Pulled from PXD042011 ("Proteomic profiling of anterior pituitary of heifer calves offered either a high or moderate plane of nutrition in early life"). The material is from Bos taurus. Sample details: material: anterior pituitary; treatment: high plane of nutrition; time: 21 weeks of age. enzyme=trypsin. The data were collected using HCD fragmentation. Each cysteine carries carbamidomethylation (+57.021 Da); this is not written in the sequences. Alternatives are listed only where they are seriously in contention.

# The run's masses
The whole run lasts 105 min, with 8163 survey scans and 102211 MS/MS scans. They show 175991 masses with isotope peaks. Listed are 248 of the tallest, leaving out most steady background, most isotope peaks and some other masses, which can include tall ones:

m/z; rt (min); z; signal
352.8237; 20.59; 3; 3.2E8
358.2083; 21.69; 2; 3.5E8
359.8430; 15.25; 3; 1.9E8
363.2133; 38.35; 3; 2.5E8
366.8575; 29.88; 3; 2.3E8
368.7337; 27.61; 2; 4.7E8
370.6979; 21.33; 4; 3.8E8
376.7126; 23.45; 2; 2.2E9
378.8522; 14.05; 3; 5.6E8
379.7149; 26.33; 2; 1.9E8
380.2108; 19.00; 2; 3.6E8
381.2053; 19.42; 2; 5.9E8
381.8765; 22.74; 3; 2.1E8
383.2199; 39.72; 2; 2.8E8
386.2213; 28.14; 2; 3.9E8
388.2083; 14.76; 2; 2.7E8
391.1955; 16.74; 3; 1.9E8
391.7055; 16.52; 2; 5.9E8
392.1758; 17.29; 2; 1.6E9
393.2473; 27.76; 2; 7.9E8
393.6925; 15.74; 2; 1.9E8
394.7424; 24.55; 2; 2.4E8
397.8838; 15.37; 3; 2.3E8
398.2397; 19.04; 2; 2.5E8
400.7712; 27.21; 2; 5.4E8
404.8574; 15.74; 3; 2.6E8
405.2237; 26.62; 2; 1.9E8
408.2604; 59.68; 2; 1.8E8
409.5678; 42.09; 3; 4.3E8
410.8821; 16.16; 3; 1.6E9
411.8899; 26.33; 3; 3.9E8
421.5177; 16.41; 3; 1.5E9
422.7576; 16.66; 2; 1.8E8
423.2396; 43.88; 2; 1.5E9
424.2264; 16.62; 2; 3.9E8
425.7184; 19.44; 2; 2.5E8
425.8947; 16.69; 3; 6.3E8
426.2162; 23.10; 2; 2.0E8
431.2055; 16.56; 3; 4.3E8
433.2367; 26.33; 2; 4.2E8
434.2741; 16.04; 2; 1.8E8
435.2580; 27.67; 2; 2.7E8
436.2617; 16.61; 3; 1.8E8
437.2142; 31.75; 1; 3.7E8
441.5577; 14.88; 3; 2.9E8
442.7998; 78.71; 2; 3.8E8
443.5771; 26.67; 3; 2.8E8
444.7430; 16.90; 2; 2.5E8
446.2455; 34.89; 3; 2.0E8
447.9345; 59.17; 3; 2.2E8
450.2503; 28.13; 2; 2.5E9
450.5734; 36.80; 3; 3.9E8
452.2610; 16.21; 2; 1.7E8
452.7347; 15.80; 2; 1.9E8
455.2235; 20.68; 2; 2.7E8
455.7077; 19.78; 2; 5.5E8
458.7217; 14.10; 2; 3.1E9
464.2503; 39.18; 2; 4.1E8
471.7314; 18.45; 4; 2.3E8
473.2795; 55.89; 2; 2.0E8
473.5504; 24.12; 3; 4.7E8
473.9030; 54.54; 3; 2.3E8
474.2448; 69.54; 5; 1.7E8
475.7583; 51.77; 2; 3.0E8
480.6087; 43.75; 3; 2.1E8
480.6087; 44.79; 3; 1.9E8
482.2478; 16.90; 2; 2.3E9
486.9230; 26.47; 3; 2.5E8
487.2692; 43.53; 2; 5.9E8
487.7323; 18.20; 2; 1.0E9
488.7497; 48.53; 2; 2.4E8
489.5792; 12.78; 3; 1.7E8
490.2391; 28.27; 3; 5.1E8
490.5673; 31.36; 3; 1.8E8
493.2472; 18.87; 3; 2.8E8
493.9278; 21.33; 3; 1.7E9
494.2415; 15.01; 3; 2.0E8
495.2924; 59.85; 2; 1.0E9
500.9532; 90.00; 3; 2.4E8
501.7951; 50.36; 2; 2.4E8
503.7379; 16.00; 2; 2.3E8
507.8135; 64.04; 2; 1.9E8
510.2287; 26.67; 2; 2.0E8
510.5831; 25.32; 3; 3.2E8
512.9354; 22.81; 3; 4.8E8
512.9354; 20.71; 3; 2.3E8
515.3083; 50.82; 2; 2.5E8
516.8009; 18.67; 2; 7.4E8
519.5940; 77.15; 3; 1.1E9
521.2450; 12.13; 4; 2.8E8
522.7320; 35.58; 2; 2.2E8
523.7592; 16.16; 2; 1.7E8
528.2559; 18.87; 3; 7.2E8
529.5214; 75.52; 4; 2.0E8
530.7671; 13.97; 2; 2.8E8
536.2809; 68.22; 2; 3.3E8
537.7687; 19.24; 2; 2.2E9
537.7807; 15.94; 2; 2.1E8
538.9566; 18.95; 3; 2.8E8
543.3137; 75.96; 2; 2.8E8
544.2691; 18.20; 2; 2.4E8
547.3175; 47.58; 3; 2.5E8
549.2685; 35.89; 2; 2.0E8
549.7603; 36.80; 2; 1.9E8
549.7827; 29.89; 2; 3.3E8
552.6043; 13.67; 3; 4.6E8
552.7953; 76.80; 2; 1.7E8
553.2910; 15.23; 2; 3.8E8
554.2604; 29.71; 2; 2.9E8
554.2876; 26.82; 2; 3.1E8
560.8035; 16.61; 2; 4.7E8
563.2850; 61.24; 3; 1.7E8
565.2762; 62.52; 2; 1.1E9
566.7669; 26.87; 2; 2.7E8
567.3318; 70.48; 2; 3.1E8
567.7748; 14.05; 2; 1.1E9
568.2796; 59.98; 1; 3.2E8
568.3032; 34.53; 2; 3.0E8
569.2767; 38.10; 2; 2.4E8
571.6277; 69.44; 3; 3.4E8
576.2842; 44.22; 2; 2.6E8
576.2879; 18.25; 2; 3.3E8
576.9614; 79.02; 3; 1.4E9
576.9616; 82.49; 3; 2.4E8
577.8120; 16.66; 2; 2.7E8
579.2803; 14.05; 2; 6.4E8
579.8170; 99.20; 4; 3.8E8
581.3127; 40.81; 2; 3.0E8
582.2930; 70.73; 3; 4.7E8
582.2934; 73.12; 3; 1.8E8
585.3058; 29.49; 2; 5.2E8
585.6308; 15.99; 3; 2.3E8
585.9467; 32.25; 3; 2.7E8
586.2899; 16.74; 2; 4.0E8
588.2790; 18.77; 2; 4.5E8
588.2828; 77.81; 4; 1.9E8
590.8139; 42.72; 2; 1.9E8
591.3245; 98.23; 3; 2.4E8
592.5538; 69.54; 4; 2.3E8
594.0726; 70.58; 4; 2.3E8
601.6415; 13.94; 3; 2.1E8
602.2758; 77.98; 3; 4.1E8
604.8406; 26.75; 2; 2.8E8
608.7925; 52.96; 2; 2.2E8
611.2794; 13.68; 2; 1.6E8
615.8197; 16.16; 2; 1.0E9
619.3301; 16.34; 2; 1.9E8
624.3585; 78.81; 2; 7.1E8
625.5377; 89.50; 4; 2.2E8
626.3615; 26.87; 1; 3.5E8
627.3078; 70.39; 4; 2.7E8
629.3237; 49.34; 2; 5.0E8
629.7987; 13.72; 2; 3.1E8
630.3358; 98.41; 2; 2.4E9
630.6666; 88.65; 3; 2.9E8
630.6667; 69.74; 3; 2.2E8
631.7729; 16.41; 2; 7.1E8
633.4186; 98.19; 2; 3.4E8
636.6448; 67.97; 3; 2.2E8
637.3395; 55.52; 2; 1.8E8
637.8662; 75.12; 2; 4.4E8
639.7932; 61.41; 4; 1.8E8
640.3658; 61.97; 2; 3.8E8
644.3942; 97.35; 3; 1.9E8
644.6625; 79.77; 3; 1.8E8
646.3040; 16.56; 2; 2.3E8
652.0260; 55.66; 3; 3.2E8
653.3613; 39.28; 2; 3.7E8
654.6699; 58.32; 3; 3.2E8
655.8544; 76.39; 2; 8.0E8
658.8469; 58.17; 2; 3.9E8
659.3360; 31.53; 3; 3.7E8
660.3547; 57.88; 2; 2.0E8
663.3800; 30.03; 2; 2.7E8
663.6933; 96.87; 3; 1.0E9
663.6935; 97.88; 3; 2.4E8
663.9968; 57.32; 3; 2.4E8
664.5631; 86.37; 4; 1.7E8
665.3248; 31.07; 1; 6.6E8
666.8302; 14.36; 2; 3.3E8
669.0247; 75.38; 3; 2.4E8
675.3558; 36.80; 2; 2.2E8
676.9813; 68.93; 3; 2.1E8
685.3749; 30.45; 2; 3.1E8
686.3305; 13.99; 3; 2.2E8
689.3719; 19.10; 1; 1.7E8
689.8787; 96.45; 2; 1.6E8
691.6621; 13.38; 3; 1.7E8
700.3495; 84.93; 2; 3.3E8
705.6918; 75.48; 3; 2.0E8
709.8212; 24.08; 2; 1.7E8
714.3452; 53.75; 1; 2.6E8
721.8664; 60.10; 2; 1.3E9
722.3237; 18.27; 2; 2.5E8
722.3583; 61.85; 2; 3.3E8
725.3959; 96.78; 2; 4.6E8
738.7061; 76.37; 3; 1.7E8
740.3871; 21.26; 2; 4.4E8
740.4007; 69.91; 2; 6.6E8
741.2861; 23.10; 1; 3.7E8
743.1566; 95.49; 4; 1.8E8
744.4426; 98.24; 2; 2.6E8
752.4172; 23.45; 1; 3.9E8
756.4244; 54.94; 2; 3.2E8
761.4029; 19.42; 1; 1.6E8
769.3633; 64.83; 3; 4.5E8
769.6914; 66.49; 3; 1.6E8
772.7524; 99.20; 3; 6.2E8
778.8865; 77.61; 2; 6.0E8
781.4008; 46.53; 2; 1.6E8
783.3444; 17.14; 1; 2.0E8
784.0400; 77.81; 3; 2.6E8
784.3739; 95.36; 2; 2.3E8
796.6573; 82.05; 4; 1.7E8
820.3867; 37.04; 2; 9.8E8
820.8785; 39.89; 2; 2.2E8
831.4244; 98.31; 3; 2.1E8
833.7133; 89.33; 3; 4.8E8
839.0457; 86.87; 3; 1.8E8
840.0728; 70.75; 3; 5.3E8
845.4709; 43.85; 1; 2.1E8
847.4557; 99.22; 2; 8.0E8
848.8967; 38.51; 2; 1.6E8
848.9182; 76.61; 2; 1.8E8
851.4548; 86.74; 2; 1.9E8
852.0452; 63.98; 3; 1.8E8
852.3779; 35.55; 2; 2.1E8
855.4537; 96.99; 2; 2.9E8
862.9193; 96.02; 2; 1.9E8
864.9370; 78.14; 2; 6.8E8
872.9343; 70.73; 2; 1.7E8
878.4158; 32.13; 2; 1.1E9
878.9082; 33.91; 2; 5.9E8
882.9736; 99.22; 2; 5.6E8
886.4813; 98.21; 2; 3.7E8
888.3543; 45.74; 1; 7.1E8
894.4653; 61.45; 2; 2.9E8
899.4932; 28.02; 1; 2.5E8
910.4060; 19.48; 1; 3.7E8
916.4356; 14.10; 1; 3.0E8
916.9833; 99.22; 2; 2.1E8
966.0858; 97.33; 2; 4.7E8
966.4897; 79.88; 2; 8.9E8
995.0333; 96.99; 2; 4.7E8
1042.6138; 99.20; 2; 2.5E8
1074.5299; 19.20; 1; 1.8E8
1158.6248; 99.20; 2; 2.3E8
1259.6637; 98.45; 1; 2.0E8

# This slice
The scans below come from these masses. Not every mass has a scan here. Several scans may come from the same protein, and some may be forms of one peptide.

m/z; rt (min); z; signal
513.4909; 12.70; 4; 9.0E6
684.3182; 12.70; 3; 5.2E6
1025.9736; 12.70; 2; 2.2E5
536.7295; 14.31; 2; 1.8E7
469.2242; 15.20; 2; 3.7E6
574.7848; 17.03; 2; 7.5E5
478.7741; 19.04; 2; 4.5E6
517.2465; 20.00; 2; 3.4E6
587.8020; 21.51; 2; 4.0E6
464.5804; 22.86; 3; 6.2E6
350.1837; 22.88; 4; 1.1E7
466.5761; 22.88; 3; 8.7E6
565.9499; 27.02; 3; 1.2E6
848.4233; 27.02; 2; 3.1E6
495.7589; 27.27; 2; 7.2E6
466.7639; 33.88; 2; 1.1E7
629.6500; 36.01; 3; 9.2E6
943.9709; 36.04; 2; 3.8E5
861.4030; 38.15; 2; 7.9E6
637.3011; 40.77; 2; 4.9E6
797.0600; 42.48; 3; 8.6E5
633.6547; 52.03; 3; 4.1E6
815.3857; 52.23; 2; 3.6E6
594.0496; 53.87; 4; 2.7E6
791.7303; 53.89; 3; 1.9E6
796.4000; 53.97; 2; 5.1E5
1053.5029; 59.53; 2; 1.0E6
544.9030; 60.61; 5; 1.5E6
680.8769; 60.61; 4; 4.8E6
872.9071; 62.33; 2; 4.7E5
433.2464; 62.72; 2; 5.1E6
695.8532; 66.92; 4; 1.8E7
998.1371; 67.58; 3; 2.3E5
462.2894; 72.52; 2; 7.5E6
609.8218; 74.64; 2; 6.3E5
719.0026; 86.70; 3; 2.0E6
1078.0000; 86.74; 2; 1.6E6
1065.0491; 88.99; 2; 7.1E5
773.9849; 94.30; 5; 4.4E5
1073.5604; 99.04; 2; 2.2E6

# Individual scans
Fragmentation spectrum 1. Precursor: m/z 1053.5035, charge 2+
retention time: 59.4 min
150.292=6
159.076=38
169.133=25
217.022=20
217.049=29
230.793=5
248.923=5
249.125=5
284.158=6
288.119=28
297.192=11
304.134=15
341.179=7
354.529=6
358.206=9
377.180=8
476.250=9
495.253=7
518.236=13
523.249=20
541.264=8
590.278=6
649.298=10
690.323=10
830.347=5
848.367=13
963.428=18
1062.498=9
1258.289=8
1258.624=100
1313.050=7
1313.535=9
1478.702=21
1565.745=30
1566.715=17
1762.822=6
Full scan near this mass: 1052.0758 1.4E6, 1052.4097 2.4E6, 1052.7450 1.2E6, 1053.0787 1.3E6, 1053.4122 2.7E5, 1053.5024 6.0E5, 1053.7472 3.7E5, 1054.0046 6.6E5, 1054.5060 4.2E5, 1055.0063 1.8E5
Rank 1: ESAGPVSGYPVVCITACNPK [fairly confident, 90%]
Source protein: FRAS1-related extracellular matrix protein 2 (FREM2, F1MFH3)
Matched peaks: 159.076 -> int(SA); 284.158 -> int(PVS); 288.119 -> b3; 341.179 -> y3-NH3; 358.206 -> y3; 518.236 -> y4; 523.249 -> b6-H2O; 541.264 -> b6; 690.323 -> y6; 830.347 -> b9-H2O; 848.367 -> b9; 963.428 -> y8; 1062.498 -> y9; 1258.624 -> y11; 1478.702 -> y13; 1565.745 -> y14

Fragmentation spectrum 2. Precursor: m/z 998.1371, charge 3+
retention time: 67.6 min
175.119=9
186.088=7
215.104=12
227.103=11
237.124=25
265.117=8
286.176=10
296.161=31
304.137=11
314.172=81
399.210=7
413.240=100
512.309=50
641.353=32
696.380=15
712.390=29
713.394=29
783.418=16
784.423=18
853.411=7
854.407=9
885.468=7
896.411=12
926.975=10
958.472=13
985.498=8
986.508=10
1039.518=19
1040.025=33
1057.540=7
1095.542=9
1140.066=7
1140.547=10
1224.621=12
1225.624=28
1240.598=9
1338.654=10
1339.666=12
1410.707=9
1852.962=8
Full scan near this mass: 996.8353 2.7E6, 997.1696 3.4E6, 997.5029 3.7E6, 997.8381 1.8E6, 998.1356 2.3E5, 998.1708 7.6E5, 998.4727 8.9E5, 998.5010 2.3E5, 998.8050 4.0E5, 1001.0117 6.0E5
Rank 1: TYQGPQSLEEVCVYHSGVPIFHEGMK [tentative, 60%]
Source protein: Cysteine and histidine-rich domain-containing protein 1 (CHORDC1, Q29RL2), if the peptide is right
Matched peaks: 237.124 -> a2; 265.117 -> b2; 896.411 -> b15++; 958.472 -> y8; 1039.518 -> y9-H2O; 1057.540 -> y9; 1338.654 -> y12; 1339.666 -> y12 M+1

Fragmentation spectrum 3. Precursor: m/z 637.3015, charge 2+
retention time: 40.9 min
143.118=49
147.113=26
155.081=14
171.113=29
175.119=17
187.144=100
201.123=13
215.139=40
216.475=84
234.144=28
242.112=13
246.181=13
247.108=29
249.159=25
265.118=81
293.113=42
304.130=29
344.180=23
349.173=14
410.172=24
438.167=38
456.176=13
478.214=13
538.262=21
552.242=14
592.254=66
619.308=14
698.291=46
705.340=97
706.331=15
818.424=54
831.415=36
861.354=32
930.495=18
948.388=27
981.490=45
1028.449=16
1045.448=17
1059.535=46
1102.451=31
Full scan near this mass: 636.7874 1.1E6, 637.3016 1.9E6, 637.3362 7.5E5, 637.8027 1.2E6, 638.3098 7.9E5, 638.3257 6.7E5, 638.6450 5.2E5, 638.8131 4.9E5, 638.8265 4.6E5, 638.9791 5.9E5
Rank 1: EYYLINEDSK [confident, 99%]
Source protein: FRAS1-related extracellular matrix protein 2 (FREM2, F1MFH3)
Matched peaks: 147.113 -> y1; 234.144 -> y2; 265.118 -> a2; 293.113 -> b2; 349.173 -> y3; 438.167 -> b3-H2O; 456.176 -> b3; 478.214 -> y4; 592.254 -> y5; 705.340 -> y6; 818.424 -> y7; 981.490 -> y8

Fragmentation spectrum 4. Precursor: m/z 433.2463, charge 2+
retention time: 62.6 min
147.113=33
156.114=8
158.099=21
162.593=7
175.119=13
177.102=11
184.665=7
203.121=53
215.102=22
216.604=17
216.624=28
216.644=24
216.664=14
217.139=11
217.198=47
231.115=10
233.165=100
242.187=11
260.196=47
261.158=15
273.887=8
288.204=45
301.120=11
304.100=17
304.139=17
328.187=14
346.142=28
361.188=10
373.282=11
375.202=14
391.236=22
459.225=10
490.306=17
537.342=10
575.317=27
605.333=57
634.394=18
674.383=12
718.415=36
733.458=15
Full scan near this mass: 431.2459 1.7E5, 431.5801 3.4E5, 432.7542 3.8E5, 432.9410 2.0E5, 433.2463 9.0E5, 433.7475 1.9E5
Rank 1: FLDVMLK [confident, 99%]
Source protein: FRAS1-related extracellular matrix protein 2 (FREM2, F1MFH3)
Matched peaks: 147.113 -> y1; 233.165 -> a2; 242.187 -> y2-H2O; 260.196 -> y2; 261.158 -> b2; 328.187 -> int(LDV); 346.142 -> int(DVM); 391.236 -> y3; 459.225 -> int(LDVM); 490.306 -> y4; 605.333 -> y5; 718.415 -> y6

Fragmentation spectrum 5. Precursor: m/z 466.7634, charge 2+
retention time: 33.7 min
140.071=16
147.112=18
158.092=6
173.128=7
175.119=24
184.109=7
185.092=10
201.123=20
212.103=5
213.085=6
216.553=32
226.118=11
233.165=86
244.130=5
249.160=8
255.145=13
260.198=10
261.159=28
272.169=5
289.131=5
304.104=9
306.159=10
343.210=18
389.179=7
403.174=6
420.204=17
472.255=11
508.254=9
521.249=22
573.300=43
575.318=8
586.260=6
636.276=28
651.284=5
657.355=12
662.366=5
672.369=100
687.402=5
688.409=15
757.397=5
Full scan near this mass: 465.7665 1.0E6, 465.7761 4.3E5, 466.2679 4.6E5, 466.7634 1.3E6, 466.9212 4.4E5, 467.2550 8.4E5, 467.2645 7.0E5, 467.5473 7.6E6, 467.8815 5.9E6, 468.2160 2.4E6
Rank 1: FIVTEAPR [confident, 99%]
Source protein: FRAS1-related extracellular matrix protein 2 (FREM2, F1MFH3)
Matched peaks: 158.092 -> y1-NH3; 173.128 -> int(VT-CO); 175.119 -> y1; 201.123 -> int(VT); 233.165 -> a2; 255.145 -> y2-NH3; 261.159 -> b2; 272.169 -> y2; 343.210 -> y3; 472.255 -> y4; 573.300 -> y5; 672.369 -> y6

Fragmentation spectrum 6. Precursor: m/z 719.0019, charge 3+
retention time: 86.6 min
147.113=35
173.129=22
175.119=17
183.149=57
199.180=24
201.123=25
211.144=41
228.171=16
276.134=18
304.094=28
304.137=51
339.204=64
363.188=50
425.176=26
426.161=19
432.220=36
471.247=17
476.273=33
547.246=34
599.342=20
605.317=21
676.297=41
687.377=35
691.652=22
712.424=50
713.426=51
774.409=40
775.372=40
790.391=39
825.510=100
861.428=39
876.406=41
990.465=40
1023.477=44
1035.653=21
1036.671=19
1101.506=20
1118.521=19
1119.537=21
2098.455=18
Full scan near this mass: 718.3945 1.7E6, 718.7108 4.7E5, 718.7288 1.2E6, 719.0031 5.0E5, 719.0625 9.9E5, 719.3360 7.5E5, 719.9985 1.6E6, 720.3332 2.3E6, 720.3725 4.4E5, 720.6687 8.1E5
Rank 1: EGANAVSDIFQFTVEDGGGNK [fairly confident, 90%]
Source protein: FRAS1-related extracellular matrix protein 2 (FREM2, F1MFH3)
Matched peaks: 147.113 -> y1; 425.176 -> b5-H2O; 426.161 -> b5-NH3; 432.220 -> y5; 547.246 -> y6; 676.297 -> y7; 775.372 -> y8; 876.406 -> y9; 1023.477 -> y10
Likely also present: KLELDILPLQEANAELSEK, 3+, precursor 718.39. Ions: 363.188 -> y3; 476.273 -> y4; 599.342 -> b5; 605.317 -> y5; 712.424 -> b6; 790.391 -> y7; 825.510 -> b7; 861.428 -> y8

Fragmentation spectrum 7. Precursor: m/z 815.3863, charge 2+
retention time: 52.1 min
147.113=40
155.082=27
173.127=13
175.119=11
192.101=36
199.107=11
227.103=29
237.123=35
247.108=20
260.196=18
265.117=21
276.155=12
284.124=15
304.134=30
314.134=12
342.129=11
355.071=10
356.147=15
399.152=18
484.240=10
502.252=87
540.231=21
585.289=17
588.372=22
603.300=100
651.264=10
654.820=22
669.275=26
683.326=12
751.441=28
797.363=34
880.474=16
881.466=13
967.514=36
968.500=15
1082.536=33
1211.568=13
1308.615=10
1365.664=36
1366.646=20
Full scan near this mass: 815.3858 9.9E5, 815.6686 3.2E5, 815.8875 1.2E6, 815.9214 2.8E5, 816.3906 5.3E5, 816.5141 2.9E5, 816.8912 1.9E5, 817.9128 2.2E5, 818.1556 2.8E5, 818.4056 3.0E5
Rank 1: YTGPEDSEYTNLIK [confident, 99%]
Source protein: FRAS1-related extracellular matrix protein 2 (FREM2, F1MFH3)
Matched peaks: 147.113 -> y1; 155.082 -> int(GP); 199.107 -> int(PE-CO); 227.103 -> int(PE); 237.123 -> a2; 247.108 -> b2-H2O; 260.196 -> y2; 265.117 -> b2; 284.124 -> int(GPE); 304.134 -> b3-H2O; 342.129 -> int(PED); 399.152 -> int(GPED); 588.372 -> y5; 654.820 -> y11++; 683.326 -> y12++; 751.441 -> y6; 880.474 -> y7; 967.514 -> y8; 1082.536 -> y9; 1211.568 -> y10; 1308.615 -> y11; 1365.664 -> y12

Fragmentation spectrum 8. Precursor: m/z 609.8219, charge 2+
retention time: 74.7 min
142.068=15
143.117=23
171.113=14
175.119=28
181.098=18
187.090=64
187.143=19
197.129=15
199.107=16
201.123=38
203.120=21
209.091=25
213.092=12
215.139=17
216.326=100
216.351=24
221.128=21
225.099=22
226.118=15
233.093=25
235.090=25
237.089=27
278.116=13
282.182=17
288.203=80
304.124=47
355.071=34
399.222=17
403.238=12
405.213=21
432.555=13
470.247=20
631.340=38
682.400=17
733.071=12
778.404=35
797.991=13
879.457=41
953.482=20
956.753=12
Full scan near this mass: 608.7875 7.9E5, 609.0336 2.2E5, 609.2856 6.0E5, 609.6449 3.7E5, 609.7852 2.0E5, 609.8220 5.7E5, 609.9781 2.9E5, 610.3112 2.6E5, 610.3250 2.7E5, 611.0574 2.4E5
Rank 1: EPITFDLDIR [confident, 99%]
Source protein: FRAS1-related extracellular matrix protein 2 (FREM2, F1MFH3)
Matched peaks: 175.119 -> y1; 199.107 -> a2; 209.091 -> b2-H2O; 288.203 -> y2; 631.340 -> y5; 778.404 -> y6; 879.457 -> y7

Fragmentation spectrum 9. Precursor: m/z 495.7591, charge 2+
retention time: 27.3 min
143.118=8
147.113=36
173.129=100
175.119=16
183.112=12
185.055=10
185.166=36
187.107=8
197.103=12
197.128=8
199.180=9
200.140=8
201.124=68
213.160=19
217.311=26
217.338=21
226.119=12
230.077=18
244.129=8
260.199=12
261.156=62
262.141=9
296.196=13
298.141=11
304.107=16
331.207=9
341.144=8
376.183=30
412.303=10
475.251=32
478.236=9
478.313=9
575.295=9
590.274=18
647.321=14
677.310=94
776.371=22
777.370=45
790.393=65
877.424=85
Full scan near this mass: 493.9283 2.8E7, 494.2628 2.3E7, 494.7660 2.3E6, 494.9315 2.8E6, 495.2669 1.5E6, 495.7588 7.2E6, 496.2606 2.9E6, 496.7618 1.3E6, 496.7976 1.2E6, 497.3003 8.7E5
Rank 1: ISISDVDNK [confident, 99%]
Source protein: FRAS1-related extracellular matrix protein 2 (FREM2, F1MFH3)
Matched peaks: 147.113 -> y1; 173.129 -> a2; 183.112 -> b2-H2O; 201.124 -> b2; 230.077 -> int(DN); 244.129 -> y2-NH3; 261.156 -> y2; 296.196 -> b3-H2O; 376.183 -> y3; 475.251 -> y4; 590.274 -> y5; 677.310 -> y6; 790.393 -> y7; 877.424 -> y8

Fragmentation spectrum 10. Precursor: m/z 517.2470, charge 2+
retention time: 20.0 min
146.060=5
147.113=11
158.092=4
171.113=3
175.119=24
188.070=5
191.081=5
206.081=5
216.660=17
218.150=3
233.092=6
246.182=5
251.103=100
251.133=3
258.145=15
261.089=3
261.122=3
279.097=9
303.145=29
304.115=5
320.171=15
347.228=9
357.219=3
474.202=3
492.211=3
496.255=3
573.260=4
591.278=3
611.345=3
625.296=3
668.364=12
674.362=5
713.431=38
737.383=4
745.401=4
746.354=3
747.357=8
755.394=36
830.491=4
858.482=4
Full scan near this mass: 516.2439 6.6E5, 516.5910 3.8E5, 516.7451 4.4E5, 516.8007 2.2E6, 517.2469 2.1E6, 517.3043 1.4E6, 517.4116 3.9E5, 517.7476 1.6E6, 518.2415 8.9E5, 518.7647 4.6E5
Rank 1: DYSGTYTVK [confident, 99%]
Source protein: FRAS1-related extracellular matrix protein 2 (FREM2, F1MFH3)
Matched peaks: 147.113 -> y1; 246.182 -> y2; 251.103 -> a2; 261.089 -> b2-H2O; 279.097 -> b2; 347.228 -> y3; 611.345 -> y5; 668.364 -> y6; 737.383 -> y7-H2O; 755.394 -> y7
Likely also present: YRPGTVALR, 2+, precursor 516.80. Ions: 175.119 -> y1; 320.171 -> b2; 674.362 -> b6; 713.431 -> y7; 745.401 -> b7; 858.482 -> b8

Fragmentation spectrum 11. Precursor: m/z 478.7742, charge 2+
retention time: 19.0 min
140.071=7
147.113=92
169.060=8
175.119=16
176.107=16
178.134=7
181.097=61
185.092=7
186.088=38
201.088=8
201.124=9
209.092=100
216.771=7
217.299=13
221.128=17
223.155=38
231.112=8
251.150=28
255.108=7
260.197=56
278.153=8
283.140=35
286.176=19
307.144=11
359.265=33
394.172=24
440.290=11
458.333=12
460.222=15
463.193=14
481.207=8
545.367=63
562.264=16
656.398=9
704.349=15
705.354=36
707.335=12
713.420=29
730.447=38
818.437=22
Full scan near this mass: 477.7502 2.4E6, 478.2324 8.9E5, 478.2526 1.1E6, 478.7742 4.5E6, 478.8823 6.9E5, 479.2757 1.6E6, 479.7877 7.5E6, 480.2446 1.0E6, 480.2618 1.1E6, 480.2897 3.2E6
Rank 1: EPGQSVVIK [confident, 99%]
Source protein: FRAS1-related extracellular matrix protein 2 (FREM2, F1MFH3)
Matched peaks: 147.113 -> y1; 186.088 -> int(GQ); 209.092 -> b2-H2O; 260.197 -> y2; 283.140 -> int(PGQ); 286.176 -> int(SVV); 359.265 -> y3; 394.172 -> b4-H2O; 458.333 -> y4; 481.207 -> b5-H2O; 545.367 -> y5; 656.398 -> y6-NH3; 713.420 -> y7-NH3; 730.447 -> y7

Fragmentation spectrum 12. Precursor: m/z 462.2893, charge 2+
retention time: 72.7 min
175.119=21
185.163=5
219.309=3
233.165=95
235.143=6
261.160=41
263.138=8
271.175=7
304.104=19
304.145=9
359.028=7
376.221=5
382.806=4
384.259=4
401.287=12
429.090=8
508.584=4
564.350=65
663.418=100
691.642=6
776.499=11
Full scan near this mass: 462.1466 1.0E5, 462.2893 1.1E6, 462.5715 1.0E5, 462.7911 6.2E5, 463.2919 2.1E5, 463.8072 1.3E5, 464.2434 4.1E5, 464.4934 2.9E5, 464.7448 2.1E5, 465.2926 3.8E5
Rank 1: FLVYIIR [confident, 98%]
Source protein: FRAS1-related extracellular matrix protein 2 (FREM2, F1MFH3)
Matched peaks: 175.119 -> y1; 233.165 -> a2; 235.143 -> int(VY-CO); 261.160 -> b2; 263.138 -> int(VY); 271.175 -> y2-NH3; 376.221 -> int(LVY); 384.259 -> y3-NH3; 401.287 -> y3; 564.350 -> y4; 663.418 -> y5; 776.499 -> y6

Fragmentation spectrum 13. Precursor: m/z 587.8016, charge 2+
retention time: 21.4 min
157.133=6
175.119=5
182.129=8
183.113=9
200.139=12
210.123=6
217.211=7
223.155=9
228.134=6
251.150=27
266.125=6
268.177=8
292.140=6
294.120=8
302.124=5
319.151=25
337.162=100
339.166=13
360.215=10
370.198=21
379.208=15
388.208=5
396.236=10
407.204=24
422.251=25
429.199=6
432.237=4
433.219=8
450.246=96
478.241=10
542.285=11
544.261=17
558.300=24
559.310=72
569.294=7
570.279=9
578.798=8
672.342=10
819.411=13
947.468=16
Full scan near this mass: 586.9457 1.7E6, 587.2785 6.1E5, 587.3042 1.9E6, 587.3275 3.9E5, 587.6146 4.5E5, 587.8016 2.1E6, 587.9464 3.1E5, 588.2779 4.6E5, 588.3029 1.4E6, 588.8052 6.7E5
Rank 1: QVQFNPGQTR [confident, 99%]
Source protein: FRAS1-related extracellular matrix protein 2 (FREM2, F1MFH3)
Matched peaks: 175.119 -> y1; 200.139 -> a2; 210.123 -> b2-H2O; 228.134 -> b2; 339.166 -> b3-NH3; 558.300 -> y5; 578.798 -> prec-H2O++; 672.342 -> y6; 819.411 -> y7; 947.468 -> y8

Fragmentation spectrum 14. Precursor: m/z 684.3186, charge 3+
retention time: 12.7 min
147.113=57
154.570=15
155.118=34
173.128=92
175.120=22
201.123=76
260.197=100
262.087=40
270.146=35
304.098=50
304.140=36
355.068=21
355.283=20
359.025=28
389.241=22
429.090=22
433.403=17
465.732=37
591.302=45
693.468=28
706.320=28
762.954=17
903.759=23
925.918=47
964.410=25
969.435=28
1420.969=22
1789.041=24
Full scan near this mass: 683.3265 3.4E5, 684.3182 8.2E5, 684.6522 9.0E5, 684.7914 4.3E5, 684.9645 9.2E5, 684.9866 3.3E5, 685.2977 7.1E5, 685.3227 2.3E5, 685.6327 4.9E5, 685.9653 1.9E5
Rank 1: LSSGNEENKKEEDSDEIK [fairly confident, 90%]
Source protein: Cysteine and histidine-rich domain-containing protein 1 (CHORDC1, Q29RL2)
Matched peaks: 147.113 -> y1; 173.128 -> a2; 201.123 -> b2; 260.197 -> y2; 270.146 -> b3-H2O; 389.241 -> y3; 591.302 -> y5; 706.320 -> y6; 925.918 -> y16++; 964.410 -> y8; 969.435 -> y17++

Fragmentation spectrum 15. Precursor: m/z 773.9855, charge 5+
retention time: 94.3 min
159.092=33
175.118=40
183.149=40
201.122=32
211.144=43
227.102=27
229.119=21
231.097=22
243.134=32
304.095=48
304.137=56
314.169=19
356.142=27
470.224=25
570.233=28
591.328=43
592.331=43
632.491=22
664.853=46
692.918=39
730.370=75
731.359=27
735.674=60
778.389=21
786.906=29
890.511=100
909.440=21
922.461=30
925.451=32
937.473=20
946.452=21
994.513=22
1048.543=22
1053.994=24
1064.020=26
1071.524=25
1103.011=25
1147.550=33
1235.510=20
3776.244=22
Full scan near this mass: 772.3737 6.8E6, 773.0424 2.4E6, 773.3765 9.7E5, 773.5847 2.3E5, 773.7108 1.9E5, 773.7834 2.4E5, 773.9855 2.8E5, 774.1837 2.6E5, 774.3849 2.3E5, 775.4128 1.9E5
Rank 1: TEAQFHGLFVLSHPASFTSSM[Oxidation]IMSVDHPGLTFSLR at M+2 [tentative, 50%]; or TEAQFHGLFVLSHP[Oxidation]ASFTSSMIMSVDHPGLTFSLR at M+2 [doubtful, 5%]
The fragments leave the site open.
Source protein: FRAS1-related extracellular matrix protein 2 (FREM2, F1MFH3), if the peptide is right
Matched peaks for the leading candidate: 175.118 -> y1; 231.097 -> b2; 664.853 -> y12++; 730.370 -> y13++; 778.389 -> y14-NH3++; 786.906 -> y14++; 890.511 -> y8; 946.452 -> b26+++; 1064.020 -> b20-H2O++; 1071.524 -> y19++

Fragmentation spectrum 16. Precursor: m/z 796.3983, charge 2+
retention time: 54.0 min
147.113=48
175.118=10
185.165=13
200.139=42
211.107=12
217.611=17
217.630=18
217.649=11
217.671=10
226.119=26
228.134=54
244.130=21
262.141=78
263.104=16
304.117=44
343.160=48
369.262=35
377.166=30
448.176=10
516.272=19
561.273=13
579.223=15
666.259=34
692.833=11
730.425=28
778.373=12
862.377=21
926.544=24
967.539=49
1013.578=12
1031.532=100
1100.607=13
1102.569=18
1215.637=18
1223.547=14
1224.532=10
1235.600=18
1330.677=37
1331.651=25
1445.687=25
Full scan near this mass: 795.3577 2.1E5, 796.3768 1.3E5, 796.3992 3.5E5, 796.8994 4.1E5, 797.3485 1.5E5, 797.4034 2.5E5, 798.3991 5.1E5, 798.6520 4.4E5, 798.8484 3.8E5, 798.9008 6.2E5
Rank 1: NLDFAPGVNM[Oxidation]QTIR [fairly confident, 90%]
Source protein: FRAS1-related extracellular matrix protein 2 (FREM2, F1MFH3)
Matched peaks: 175.118 -> y1; 200.139 -> a2; 211.107 -> b2-NH3; 226.119 -> int(APG); 228.134 -> b2; 343.160 -> b3; 516.272 -> y9++; 561.273 -> b5; 778.373 -> y6; 967.539 -> y9-CH4SO; 1031.532 -> y9; 1102.569 -> y10

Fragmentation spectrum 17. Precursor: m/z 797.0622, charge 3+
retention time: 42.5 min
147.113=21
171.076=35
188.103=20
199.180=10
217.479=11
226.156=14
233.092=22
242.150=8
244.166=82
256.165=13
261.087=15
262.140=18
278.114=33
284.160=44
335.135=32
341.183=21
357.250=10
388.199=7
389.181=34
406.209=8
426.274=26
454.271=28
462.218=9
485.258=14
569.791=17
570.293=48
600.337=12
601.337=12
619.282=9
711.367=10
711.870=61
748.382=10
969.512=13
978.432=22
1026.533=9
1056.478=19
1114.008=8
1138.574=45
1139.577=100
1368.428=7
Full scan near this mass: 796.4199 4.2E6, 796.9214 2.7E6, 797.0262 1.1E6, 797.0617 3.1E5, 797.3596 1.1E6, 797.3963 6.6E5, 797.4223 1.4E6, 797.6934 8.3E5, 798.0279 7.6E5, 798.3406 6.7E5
Rank 1: EAFTVHLKPDENM[Oxidation]IAETQATK [tentative, 60%]
Source protein: FRAS1-related extracellular matrix protein 2 (FREM2, F1MFH3), if the peptide is right
Matched peaks: 147.113 -> y1; 569.791 -> b10++; 748.382 -> y7; 1138.574 -> b10

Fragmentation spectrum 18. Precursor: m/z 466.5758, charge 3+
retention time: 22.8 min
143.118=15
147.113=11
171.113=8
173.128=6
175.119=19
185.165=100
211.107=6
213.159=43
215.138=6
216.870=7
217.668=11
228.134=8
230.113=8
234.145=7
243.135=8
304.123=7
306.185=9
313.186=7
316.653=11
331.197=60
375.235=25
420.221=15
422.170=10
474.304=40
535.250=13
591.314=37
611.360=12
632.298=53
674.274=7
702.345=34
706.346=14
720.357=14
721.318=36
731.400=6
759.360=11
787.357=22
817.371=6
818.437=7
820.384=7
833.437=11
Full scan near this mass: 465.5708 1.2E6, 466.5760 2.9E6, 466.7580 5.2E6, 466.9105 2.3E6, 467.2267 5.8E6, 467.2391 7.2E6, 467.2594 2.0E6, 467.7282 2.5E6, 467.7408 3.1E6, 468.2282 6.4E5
Rank 1: AEDRDSLHVSLR [fairly confident, 90%]
Source protein: FRAS1-related extracellular matrix protein 2 (FREM2, F1MFH3)
Matched peaks: 175.119 -> y1; 306.185 -> y5++; 375.235 -> y3; 474.304 -> y4; 611.360 -> y5; 674.274 -> b6; 759.360 -> a7; 787.357 -> b7

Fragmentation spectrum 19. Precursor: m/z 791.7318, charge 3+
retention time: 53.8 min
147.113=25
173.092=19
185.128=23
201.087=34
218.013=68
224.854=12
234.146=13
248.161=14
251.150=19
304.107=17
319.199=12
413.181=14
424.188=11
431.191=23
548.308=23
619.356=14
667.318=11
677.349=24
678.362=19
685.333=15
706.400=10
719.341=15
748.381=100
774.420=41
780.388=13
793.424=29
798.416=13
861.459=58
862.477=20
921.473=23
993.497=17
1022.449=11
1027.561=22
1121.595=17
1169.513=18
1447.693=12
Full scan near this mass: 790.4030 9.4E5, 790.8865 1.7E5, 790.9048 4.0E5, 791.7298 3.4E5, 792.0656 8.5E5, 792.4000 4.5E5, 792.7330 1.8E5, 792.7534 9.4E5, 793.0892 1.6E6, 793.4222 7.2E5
Rank 1: EAFTVHLKPDENMIAETQATK [confident, 99%]
Source protein: FRAS1-related extracellular matrix protein 2 (FREM2, F1MFH3)
Matched peaks: 147.113 -> y1; 173.092 -> a2; 185.128 -> int(IA); 201.087 -> b2; 248.161 -> y2; 251.150 -> int(HL); 319.199 -> y3; 431.191 -> b4-H2O; 548.308 -> y5; 667.318 -> b6-H2O; 677.349 -> y6; 685.333 -> b6; 748.381 -> y7; 798.416 -> b7; 861.459 -> y8; 1447.693 -> y13

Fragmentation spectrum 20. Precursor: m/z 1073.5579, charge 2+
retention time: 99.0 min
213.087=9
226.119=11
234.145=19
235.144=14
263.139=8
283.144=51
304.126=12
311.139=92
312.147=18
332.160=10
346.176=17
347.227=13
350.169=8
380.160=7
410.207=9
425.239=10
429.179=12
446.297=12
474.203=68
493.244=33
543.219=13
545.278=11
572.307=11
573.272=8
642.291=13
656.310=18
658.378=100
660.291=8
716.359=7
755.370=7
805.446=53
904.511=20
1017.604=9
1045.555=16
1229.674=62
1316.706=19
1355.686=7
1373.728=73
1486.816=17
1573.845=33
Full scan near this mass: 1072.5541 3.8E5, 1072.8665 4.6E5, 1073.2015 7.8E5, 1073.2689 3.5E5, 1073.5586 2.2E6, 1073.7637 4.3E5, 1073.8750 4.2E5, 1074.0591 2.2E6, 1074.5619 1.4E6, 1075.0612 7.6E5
Rank 1: YFYVSIGSPDIVFPDVISK [confident, 99%]
Source protein: FRAS1-related extracellular matrix protein 2 (FREM2, F1MFH3)
Matched peaks: 213.087 -> int(PD); 234.145 -> y2; 235.144 -> int(YV-CO); 263.139 -> int(YV); 283.144 -> a2; 311.139 -> b2; 332.160 -> int(YVS-H2O); 347.227 -> y3; 350.169 -> int(YVS); 410.207 -> int(FYV); 425.239 -> int(PDIV); 446.297 -> y4; 474.203 -> b3; 545.278 -> a4; 572.307 -> int(PDIVF); 573.272 -> b4; 642.291 -> b5-H2O; 658.378 -> y6; 755.370 -> b6-H2O; 805.446 -> y7; 904.511 -> y8; 1017.604 -> y9; 1229.674 -> y11; 1316.706 -> y12; 1373.728 -> y13; 1486.816 -> y14; 1573.845 -> y15

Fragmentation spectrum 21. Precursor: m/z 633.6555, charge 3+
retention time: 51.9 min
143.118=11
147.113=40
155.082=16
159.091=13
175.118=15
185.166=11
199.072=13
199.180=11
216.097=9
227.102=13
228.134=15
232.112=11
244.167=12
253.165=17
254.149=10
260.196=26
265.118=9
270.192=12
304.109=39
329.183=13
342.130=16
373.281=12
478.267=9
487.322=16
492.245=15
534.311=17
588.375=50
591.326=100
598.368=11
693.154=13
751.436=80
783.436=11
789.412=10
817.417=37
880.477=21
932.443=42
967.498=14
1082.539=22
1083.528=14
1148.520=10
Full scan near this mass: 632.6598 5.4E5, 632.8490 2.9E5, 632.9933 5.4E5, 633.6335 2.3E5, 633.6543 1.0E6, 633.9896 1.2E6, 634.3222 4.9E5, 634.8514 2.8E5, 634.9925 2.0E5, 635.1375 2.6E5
Relative to scan 7, the neutral mass is about 269.19 Da heavier. Recurring here: that scan's y1, y2, y5, y6, y7, y8 and y9. Shifted by that mass: that scan's b2 to 534.311 (b4 here).
Rank 1: LRYTGPEDSEYTNLIK [confident, 99%]
Source protein: FRAS1-related extracellular matrix protein 2 (FREM2, F1MFH3)
Matched peaks: 147.113 -> y1; 155.082 -> int(GP); 216.097 -> int(TN); 227.102 -> int(PE); 228.134 -> int(NL); 244.167 -> y4++; 253.165 -> b2-NH3; 260.196 -> y2; 265.118 -> int(YT); 270.192 -> b2; 329.183 -> int(TNL); 342.130 -> int(PED); 373.281 -> y3; 487.322 -> y4; 492.245 -> int(YTNL); 534.311 -> b4; 588.375 -> y5; 591.326 -> b5; 751.436 -> y6; 817.417 -> b7; 880.477 -> y7; 932.443 -> b8; 967.498 -> y8; 1082.539 -> y9; 1148.520 -> b10

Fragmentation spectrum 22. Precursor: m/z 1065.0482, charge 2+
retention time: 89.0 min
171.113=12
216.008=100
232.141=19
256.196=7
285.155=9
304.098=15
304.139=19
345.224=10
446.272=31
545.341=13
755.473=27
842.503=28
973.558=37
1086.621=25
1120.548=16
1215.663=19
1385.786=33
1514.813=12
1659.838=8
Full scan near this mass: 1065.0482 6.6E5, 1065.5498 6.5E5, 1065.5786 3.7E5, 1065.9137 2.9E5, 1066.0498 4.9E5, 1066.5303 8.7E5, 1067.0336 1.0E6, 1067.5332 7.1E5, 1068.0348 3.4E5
Rank 1: AVNADGSEGLELMSPIVTIGR [confident, 99%]
Source protein: FRAS1-related extracellular matrix protein 2 (FREM2, F1MFH3)
Matched peaks: 171.113 -> b2; 232.141 -> y2; 285.155 -> b3; 345.224 -> y3; 446.272 -> y4; 545.341 -> y5; 755.473 -> y7; 842.503 -> y8; 973.558 -> y9; 1086.621 -> y10; 1215.663 -> y11; 1385.786 -> y13; 1514.813 -> y14

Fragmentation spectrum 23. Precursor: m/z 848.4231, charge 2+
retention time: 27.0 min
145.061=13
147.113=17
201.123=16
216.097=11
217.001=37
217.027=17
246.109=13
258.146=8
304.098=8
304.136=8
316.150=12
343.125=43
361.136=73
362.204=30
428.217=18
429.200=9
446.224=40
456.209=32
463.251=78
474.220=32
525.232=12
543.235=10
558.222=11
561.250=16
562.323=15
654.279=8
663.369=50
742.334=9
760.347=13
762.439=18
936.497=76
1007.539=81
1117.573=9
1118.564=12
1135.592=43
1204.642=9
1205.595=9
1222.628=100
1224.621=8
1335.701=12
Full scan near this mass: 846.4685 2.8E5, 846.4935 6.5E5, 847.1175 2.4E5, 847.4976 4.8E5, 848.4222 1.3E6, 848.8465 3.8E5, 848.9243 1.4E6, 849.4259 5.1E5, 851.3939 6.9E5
Rank 1: SGTDLSQASSVTVTSQK [confident, 99%]
Source protein: FRAS1-related extracellular matrix protein 2 (FREM2, F1MFH3)
Matched peaks: 145.061 -> b2; 147.113 -> y1; 201.123 -> int(LS); 216.097 -> int(SQ); 246.109 -> b3; 258.146 -> y2-NH3; 316.150 -> int(DLS); 343.125 -> b4-H2O; 361.136 -> b4; 362.204 -> y3; 446.224 -> y4-NH3; 456.209 -> b5-H2O; 463.251 -> y4; 474.220 -> b5; 543.235 -> b6-H2O; 561.250 -> b6; 562.323 -> y5; 663.369 -> y6; 742.334 -> b8-H2O; 760.347 -> b8; 762.439 -> y7; 936.497 -> y9; 1007.539 -> y10; 1118.564 -> y11-NH3; 1135.592 -> y11; 1205.595 -> y12-NH3; 1222.628 -> y12; 1335.701 -> y13

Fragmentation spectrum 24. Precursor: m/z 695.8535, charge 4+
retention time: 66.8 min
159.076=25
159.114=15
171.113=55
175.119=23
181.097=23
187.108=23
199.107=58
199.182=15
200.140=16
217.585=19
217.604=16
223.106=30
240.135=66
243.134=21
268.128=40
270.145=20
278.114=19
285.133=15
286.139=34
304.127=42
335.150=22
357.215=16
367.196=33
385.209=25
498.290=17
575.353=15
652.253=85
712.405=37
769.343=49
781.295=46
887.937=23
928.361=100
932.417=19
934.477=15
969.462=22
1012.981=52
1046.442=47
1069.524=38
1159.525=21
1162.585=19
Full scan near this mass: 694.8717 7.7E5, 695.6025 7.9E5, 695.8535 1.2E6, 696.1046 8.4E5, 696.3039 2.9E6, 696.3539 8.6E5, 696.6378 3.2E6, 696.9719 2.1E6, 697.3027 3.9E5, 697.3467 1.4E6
Rank 1: GTVPTSVLSYSDYISRPEDHTSVIR at M+1 [fairly confident, 90%]
Source protein: FRAS1-related extracellular matrix protein 2 (FREM2, F1MFH3)
Matched peaks: 159.076 -> b2; 175.119 -> y1; 240.135 -> b3-H2O; 268.128 -> int(PTS-H2O); 286.139 -> int(PTS); 385.209 -> int(VPTS); 498.290 -> int(PTSVL); 575.353 -> y5; 712.405 -> y6; 887.937 -> y15++; 969.462 -> y16++; 1012.981 -> y17++; 1069.524 -> y18++; 1162.585 -> y20++

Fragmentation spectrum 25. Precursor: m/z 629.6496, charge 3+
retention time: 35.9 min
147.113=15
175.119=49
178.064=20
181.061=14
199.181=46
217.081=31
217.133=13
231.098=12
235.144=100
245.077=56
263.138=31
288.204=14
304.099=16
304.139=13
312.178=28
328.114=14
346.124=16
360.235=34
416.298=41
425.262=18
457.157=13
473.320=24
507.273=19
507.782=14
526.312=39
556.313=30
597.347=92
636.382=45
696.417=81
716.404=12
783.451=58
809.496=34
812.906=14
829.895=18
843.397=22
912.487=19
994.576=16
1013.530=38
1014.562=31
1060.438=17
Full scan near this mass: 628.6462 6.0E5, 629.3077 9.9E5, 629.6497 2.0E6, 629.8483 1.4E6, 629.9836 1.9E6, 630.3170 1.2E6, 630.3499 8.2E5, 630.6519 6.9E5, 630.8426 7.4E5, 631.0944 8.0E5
Rank 1: VYTGNENDGQIVATIHR [confident, 99%]
Source protein: FRAS1-related extracellular matrix protein 2 (FREM2, F1MFH3)
Matched peaks: 175.119 -> y1; 235.144 -> a2; 263.138 -> b2; 312.178 -> y2; 425.262 -> y3; 526.312 -> y4; 597.347 -> y5; 696.417 -> y6; 809.496 -> y7; 812.906 -> y15++; 994.576 -> y9; 1060.438 -> b10-H2O

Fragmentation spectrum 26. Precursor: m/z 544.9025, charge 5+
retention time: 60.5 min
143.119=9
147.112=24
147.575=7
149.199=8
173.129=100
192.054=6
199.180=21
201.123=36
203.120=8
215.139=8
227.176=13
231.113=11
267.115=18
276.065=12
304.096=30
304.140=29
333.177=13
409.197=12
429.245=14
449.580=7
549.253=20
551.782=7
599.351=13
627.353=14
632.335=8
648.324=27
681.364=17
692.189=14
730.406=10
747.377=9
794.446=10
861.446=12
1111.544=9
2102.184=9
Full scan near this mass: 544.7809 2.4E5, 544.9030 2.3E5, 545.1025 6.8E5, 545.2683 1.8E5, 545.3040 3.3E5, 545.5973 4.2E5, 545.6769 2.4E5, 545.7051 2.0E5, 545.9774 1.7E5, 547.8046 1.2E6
Rank 1: ISISDVDNKKPVVTIHNLVVSEGEK [fairly confident, 90%]
Source protein: FRAS1-related extracellular matrix protein 2 (FREM2, F1MFH3)
Matched peaks: 147.112 -> y1; 173.129 -> a2; 201.123 -> b2; 215.139 -> int(TI); 333.177 -> y3; 549.253 -> y5; 648.324 -> y6; 747.377 -> y7

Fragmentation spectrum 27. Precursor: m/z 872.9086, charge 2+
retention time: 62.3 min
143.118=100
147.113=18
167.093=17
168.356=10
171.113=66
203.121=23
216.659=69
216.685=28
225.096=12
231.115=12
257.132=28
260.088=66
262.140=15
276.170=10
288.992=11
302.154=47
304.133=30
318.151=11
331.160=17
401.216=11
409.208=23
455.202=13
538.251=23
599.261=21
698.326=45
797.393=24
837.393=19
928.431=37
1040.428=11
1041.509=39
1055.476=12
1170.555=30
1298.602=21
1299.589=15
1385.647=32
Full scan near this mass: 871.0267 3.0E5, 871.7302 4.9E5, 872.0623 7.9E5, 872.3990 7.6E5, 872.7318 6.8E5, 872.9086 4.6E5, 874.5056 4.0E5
Rank 1: SGDVSQELMVVCYTR at M+1 [confident, 99%]
Source protein: FRAS1-related extracellular matrix protein 2 (FREM2, F1MFH3)
Matched peaks: 260.088 -> b3; 276.170 -> y2; 599.261 -> y4; 698.326 -> y5; 797.393 -> y6; 928.431 -> y7; 1041.509 -> y8; 1170.555 -> y9; 1298.602 -> y10; 1385.647 -> y11

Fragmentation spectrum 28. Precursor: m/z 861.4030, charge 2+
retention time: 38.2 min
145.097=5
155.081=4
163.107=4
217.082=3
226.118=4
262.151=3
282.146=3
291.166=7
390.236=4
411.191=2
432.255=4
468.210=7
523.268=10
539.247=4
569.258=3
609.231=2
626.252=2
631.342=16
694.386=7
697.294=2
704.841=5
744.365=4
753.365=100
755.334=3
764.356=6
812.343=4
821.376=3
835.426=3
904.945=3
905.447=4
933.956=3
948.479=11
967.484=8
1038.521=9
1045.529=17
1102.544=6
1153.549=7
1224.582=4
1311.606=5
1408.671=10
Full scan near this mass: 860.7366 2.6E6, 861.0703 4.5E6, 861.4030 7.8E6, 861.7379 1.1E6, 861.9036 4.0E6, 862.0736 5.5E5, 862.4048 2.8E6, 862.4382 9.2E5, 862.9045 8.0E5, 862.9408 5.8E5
Rank 1: TDPPSADAGTDYVGISR [confident, 99%]
Source protein: FRAS1-related extracellular matrix protein 2 (FREM2, F1MFH3)
Matched peaks: 217.082 -> b2; 262.151 -> y2; 282.146 -> int(PPS); 411.191 -> b4; 432.255 -> y4; 468.210 -> int(PPSAD); 539.247 -> int(PPSADA); 569.258 -> b6; 694.386 -> y6; 704.841 -> y14++; 744.365 -> y15-H2O++; 753.365 -> y15++; 812.343 -> b9; 967.484 -> y9; 1038.521 -> y10; 1153.549 -> y11; 1224.582 -> y12; 1311.606 -> y13; 1408.671 -> y14

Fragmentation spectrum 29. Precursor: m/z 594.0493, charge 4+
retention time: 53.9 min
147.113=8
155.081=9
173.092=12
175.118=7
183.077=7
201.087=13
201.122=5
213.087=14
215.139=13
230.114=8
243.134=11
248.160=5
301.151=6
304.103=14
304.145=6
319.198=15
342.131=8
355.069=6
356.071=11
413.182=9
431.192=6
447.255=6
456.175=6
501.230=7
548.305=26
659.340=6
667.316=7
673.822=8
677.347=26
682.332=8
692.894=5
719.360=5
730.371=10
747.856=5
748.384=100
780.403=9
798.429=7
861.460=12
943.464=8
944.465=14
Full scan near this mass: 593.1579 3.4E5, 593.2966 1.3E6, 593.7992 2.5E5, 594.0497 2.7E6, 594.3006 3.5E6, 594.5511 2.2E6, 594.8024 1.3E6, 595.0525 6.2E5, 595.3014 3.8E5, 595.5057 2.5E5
Same neutral mass as scan 19, at another charge and at about the same time. The peaks in common include that scan's b2, y1, y2, y3, y5, y6, y7 and y8.
Rank 1: EAFTVHLKPDENMIAETQATK [confident, 99%]
Source protein: FRAS1-related extracellular matrix protein 2 (FREM2, F1MFH3)
Matched peaks: 147.113 -> y1; 173.092 -> a2; 183.077 -> b2-H2O; 201.087 -> b2; 201.122 -> int(TV); 213.087 -> int(PD); 230.114 -> int(TQ); 248.160 -> y2; 301.151 -> int(TQA); 319.198 -> y3; 342.131 -> int(PDE); 431.192 -> b4-H2O; 447.255 -> y4; 456.175 -> int(PDEN); 548.305 -> y5; 659.340 -> y6-H2O; 667.316 -> b6-H2O; 677.347 -> y6; 682.332 -> b12-H2O++; 730.371 -> y7-H2O; 747.856 -> b13-H2O++; 748.384 -> y7; 780.403 -> b7-H2O; 861.460 -> y8

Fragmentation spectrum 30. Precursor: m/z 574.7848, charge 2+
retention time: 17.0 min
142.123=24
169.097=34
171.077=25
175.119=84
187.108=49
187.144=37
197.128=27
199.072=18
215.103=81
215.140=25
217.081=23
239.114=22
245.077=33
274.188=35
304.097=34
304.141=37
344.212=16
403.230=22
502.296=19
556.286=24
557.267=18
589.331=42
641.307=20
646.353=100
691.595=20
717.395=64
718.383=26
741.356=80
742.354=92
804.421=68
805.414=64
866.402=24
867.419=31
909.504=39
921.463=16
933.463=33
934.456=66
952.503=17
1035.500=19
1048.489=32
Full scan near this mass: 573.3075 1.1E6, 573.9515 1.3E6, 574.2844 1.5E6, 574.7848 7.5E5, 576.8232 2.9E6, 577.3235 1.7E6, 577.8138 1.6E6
Rank 1: VDESAGSVEVR at M+1 [confident, 99%]
Source protein: FRAS1-related extracellular matrix protein 2 (FREM2, F1MFH3)
Matched peaks: 175.119 -> y1; 187.108 -> a2; 199.072 -> int(ES-H2O); 215.103 -> b2; 217.081 -> int(ES); 245.077 -> int(DE); 274.188 -> y2; 403.230 -> y3; 502.296 -> y4; 589.331 -> y5; 646.353 -> y6; 717.395 -> y7; 804.421 -> y8; 933.463 -> y9; 1048.489 -> y10

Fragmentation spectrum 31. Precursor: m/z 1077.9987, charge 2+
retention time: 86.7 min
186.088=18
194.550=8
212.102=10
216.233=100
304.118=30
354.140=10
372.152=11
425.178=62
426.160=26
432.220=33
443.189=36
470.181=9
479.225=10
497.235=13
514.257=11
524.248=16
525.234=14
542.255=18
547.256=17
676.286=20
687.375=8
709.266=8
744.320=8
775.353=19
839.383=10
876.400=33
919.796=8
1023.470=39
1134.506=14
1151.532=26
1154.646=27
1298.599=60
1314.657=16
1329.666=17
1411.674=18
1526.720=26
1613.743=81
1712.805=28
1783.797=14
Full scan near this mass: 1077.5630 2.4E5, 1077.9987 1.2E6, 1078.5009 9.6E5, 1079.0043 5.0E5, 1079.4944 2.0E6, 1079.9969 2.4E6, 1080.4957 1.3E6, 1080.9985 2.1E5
Same neutral mass as scan 6, in a different charge state and at about the same time. Shared peaks include scan 6's y5, y6, y7, y9 and y10.
Rank 1: EGANAVSDIFQFTVEDGGGNK [confident, 99%]
Source protein: FRAS1-related extracellular matrix protein 2 (FREM2, F1MFH3)
Matched peaks: 186.088 -> int(AN); 354.140 -> b4-H2O; 372.152 -> b4; 425.178 -> b5-H2O; 426.160 -> b5-NH3; 432.220 -> y5; 443.189 -> b5; 524.248 -> b6-H2O; 525.234 -> b6-NH3; 542.255 -> b6; 547.256 -> y6; 676.286 -> y7; 744.320 -> b8; 775.353 -> y8; 839.383 -> b9-H2O; 876.400 -> y9; 1023.470 -> y10; 1134.506 -> y11-NH3; 1151.532 -> y11; 1298.599 -> y12; 1411.674 -> y13; 1526.720 -> y14; 1613.743 -> y15; 1712.805 -> y16

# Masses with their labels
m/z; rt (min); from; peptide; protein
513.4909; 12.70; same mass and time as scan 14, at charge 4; LSSGNEENKKEEDSDEIK; CHORDC1
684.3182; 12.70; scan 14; LSSGNEENKKEEDSDEIK; CHORDC1
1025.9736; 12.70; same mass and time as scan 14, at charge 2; LSSGNEENKKEEDSDEIK; CHORDC1
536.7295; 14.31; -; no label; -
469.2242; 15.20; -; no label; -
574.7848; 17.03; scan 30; VDESAGSVEVR at M+1; FREM2
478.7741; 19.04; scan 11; EPGQSVVIK; FREM2
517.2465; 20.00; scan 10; DYSGTYTVK; FREM2
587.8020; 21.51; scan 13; QVQFNPGQTR; FREM2
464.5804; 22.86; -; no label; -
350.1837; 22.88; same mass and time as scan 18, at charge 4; AEDRDSLHVSLR; FREM2
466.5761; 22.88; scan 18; AEDRDSLHVSLR; FREM2
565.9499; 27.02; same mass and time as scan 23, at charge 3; SGTDLSQASSVTVTSQK; FREM2
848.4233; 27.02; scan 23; SGTDLSQASSVTVTSQK; FREM2
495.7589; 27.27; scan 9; ISISDVDNK; FREM2
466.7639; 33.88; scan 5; FIVTEAPR; FREM2
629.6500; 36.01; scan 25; VYTGNENDGQIVATIHR; FREM2
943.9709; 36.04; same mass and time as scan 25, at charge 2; VYTGNENDGQIVATIHR; FREM2
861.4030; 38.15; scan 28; TDPPSADAGTDYVGISR; FREM2
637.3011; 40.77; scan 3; EYYLINEDSK; FREM2
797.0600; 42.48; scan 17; EAFTVHLKPDENM[Oxidation]IAETQATK (uncertain); FREM2, if the peptide is right
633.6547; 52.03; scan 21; LRYTGPEDSEYTNLIK; FREM2
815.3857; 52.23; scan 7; YTGPEDSEYTNLIK; FREM2
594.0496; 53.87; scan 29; EAFTVHLKPDENMIAETQATK; FREM2
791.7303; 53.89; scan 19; EAFTVHLKPDENMIAETQATK; FREM2
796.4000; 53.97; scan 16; NLDFAPGVNM[Oxidation]QTIR; FREM2
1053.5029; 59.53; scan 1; ESAGPVSGYPVVCITACNPK; FREM2
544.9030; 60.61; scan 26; ISISDVDNKKPVVTIHNLVVSEGEK; FREM2
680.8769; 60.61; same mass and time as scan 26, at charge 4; ISISDVDNKKPVVTIHNLVVSEGEK; FREM2
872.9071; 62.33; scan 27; SGDVSQELMVVCYTR at M+1; FREM2
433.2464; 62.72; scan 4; FLDVMLK; FREM2
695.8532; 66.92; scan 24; GTVPTSVLSYSDYISRPEDHTSVIR at M+1; FREM2
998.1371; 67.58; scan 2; TYQGPQSLEEVCVYHSGVPIFHEGMK (uncertain); CHORDC1, if the peptide is right
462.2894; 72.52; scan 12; FLVYIIR; FREM2
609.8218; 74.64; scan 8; EPITFDLDIR; FREM2
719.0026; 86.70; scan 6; EGANAVSDIFQFTVEDGGGNK; FREM2
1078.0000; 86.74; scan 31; EGANAVSDIFQFTVEDGGGNK; FREM2
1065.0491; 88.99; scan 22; AVNADGSEGLELMSPIVTIGR; FREM2
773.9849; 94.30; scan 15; TEAQFHGLFVLSHPASFTSSM[Oxidation]IMSVDHPGLTFSLR at M+2 (uncertain); FREM2, if the peptide is right
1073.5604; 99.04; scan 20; YFYVSIGSPDIVFPDVISK; FREM2

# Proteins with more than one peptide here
- Scans 1, 3, 4, 5, 6, 7, 8, 9, 10, 11, 12, 13, 16, 18, 19, 20, 21, 22, 23, 24, 25, 26, 27, 28, 29, 30 and 31: 25 peptides of FRAS1-related extracellular matrix protein 2 (FREM2, F1MFH3). These scans cover residues 1338-1344, 1409-1427, 1524-1548, 1686-1705, 1738-1758, 1776-1792, 1825-1834, 1907-1921, 1927-1951, 2019-2029, 2033-2080, 2136-2152, 2265-2273, 2335-2355, 2391-2410, 2484-2504, 2526-2541, 2806-2814 and 2836-2845 of its 3172 residues. Scans 15 and 17 may belong here too.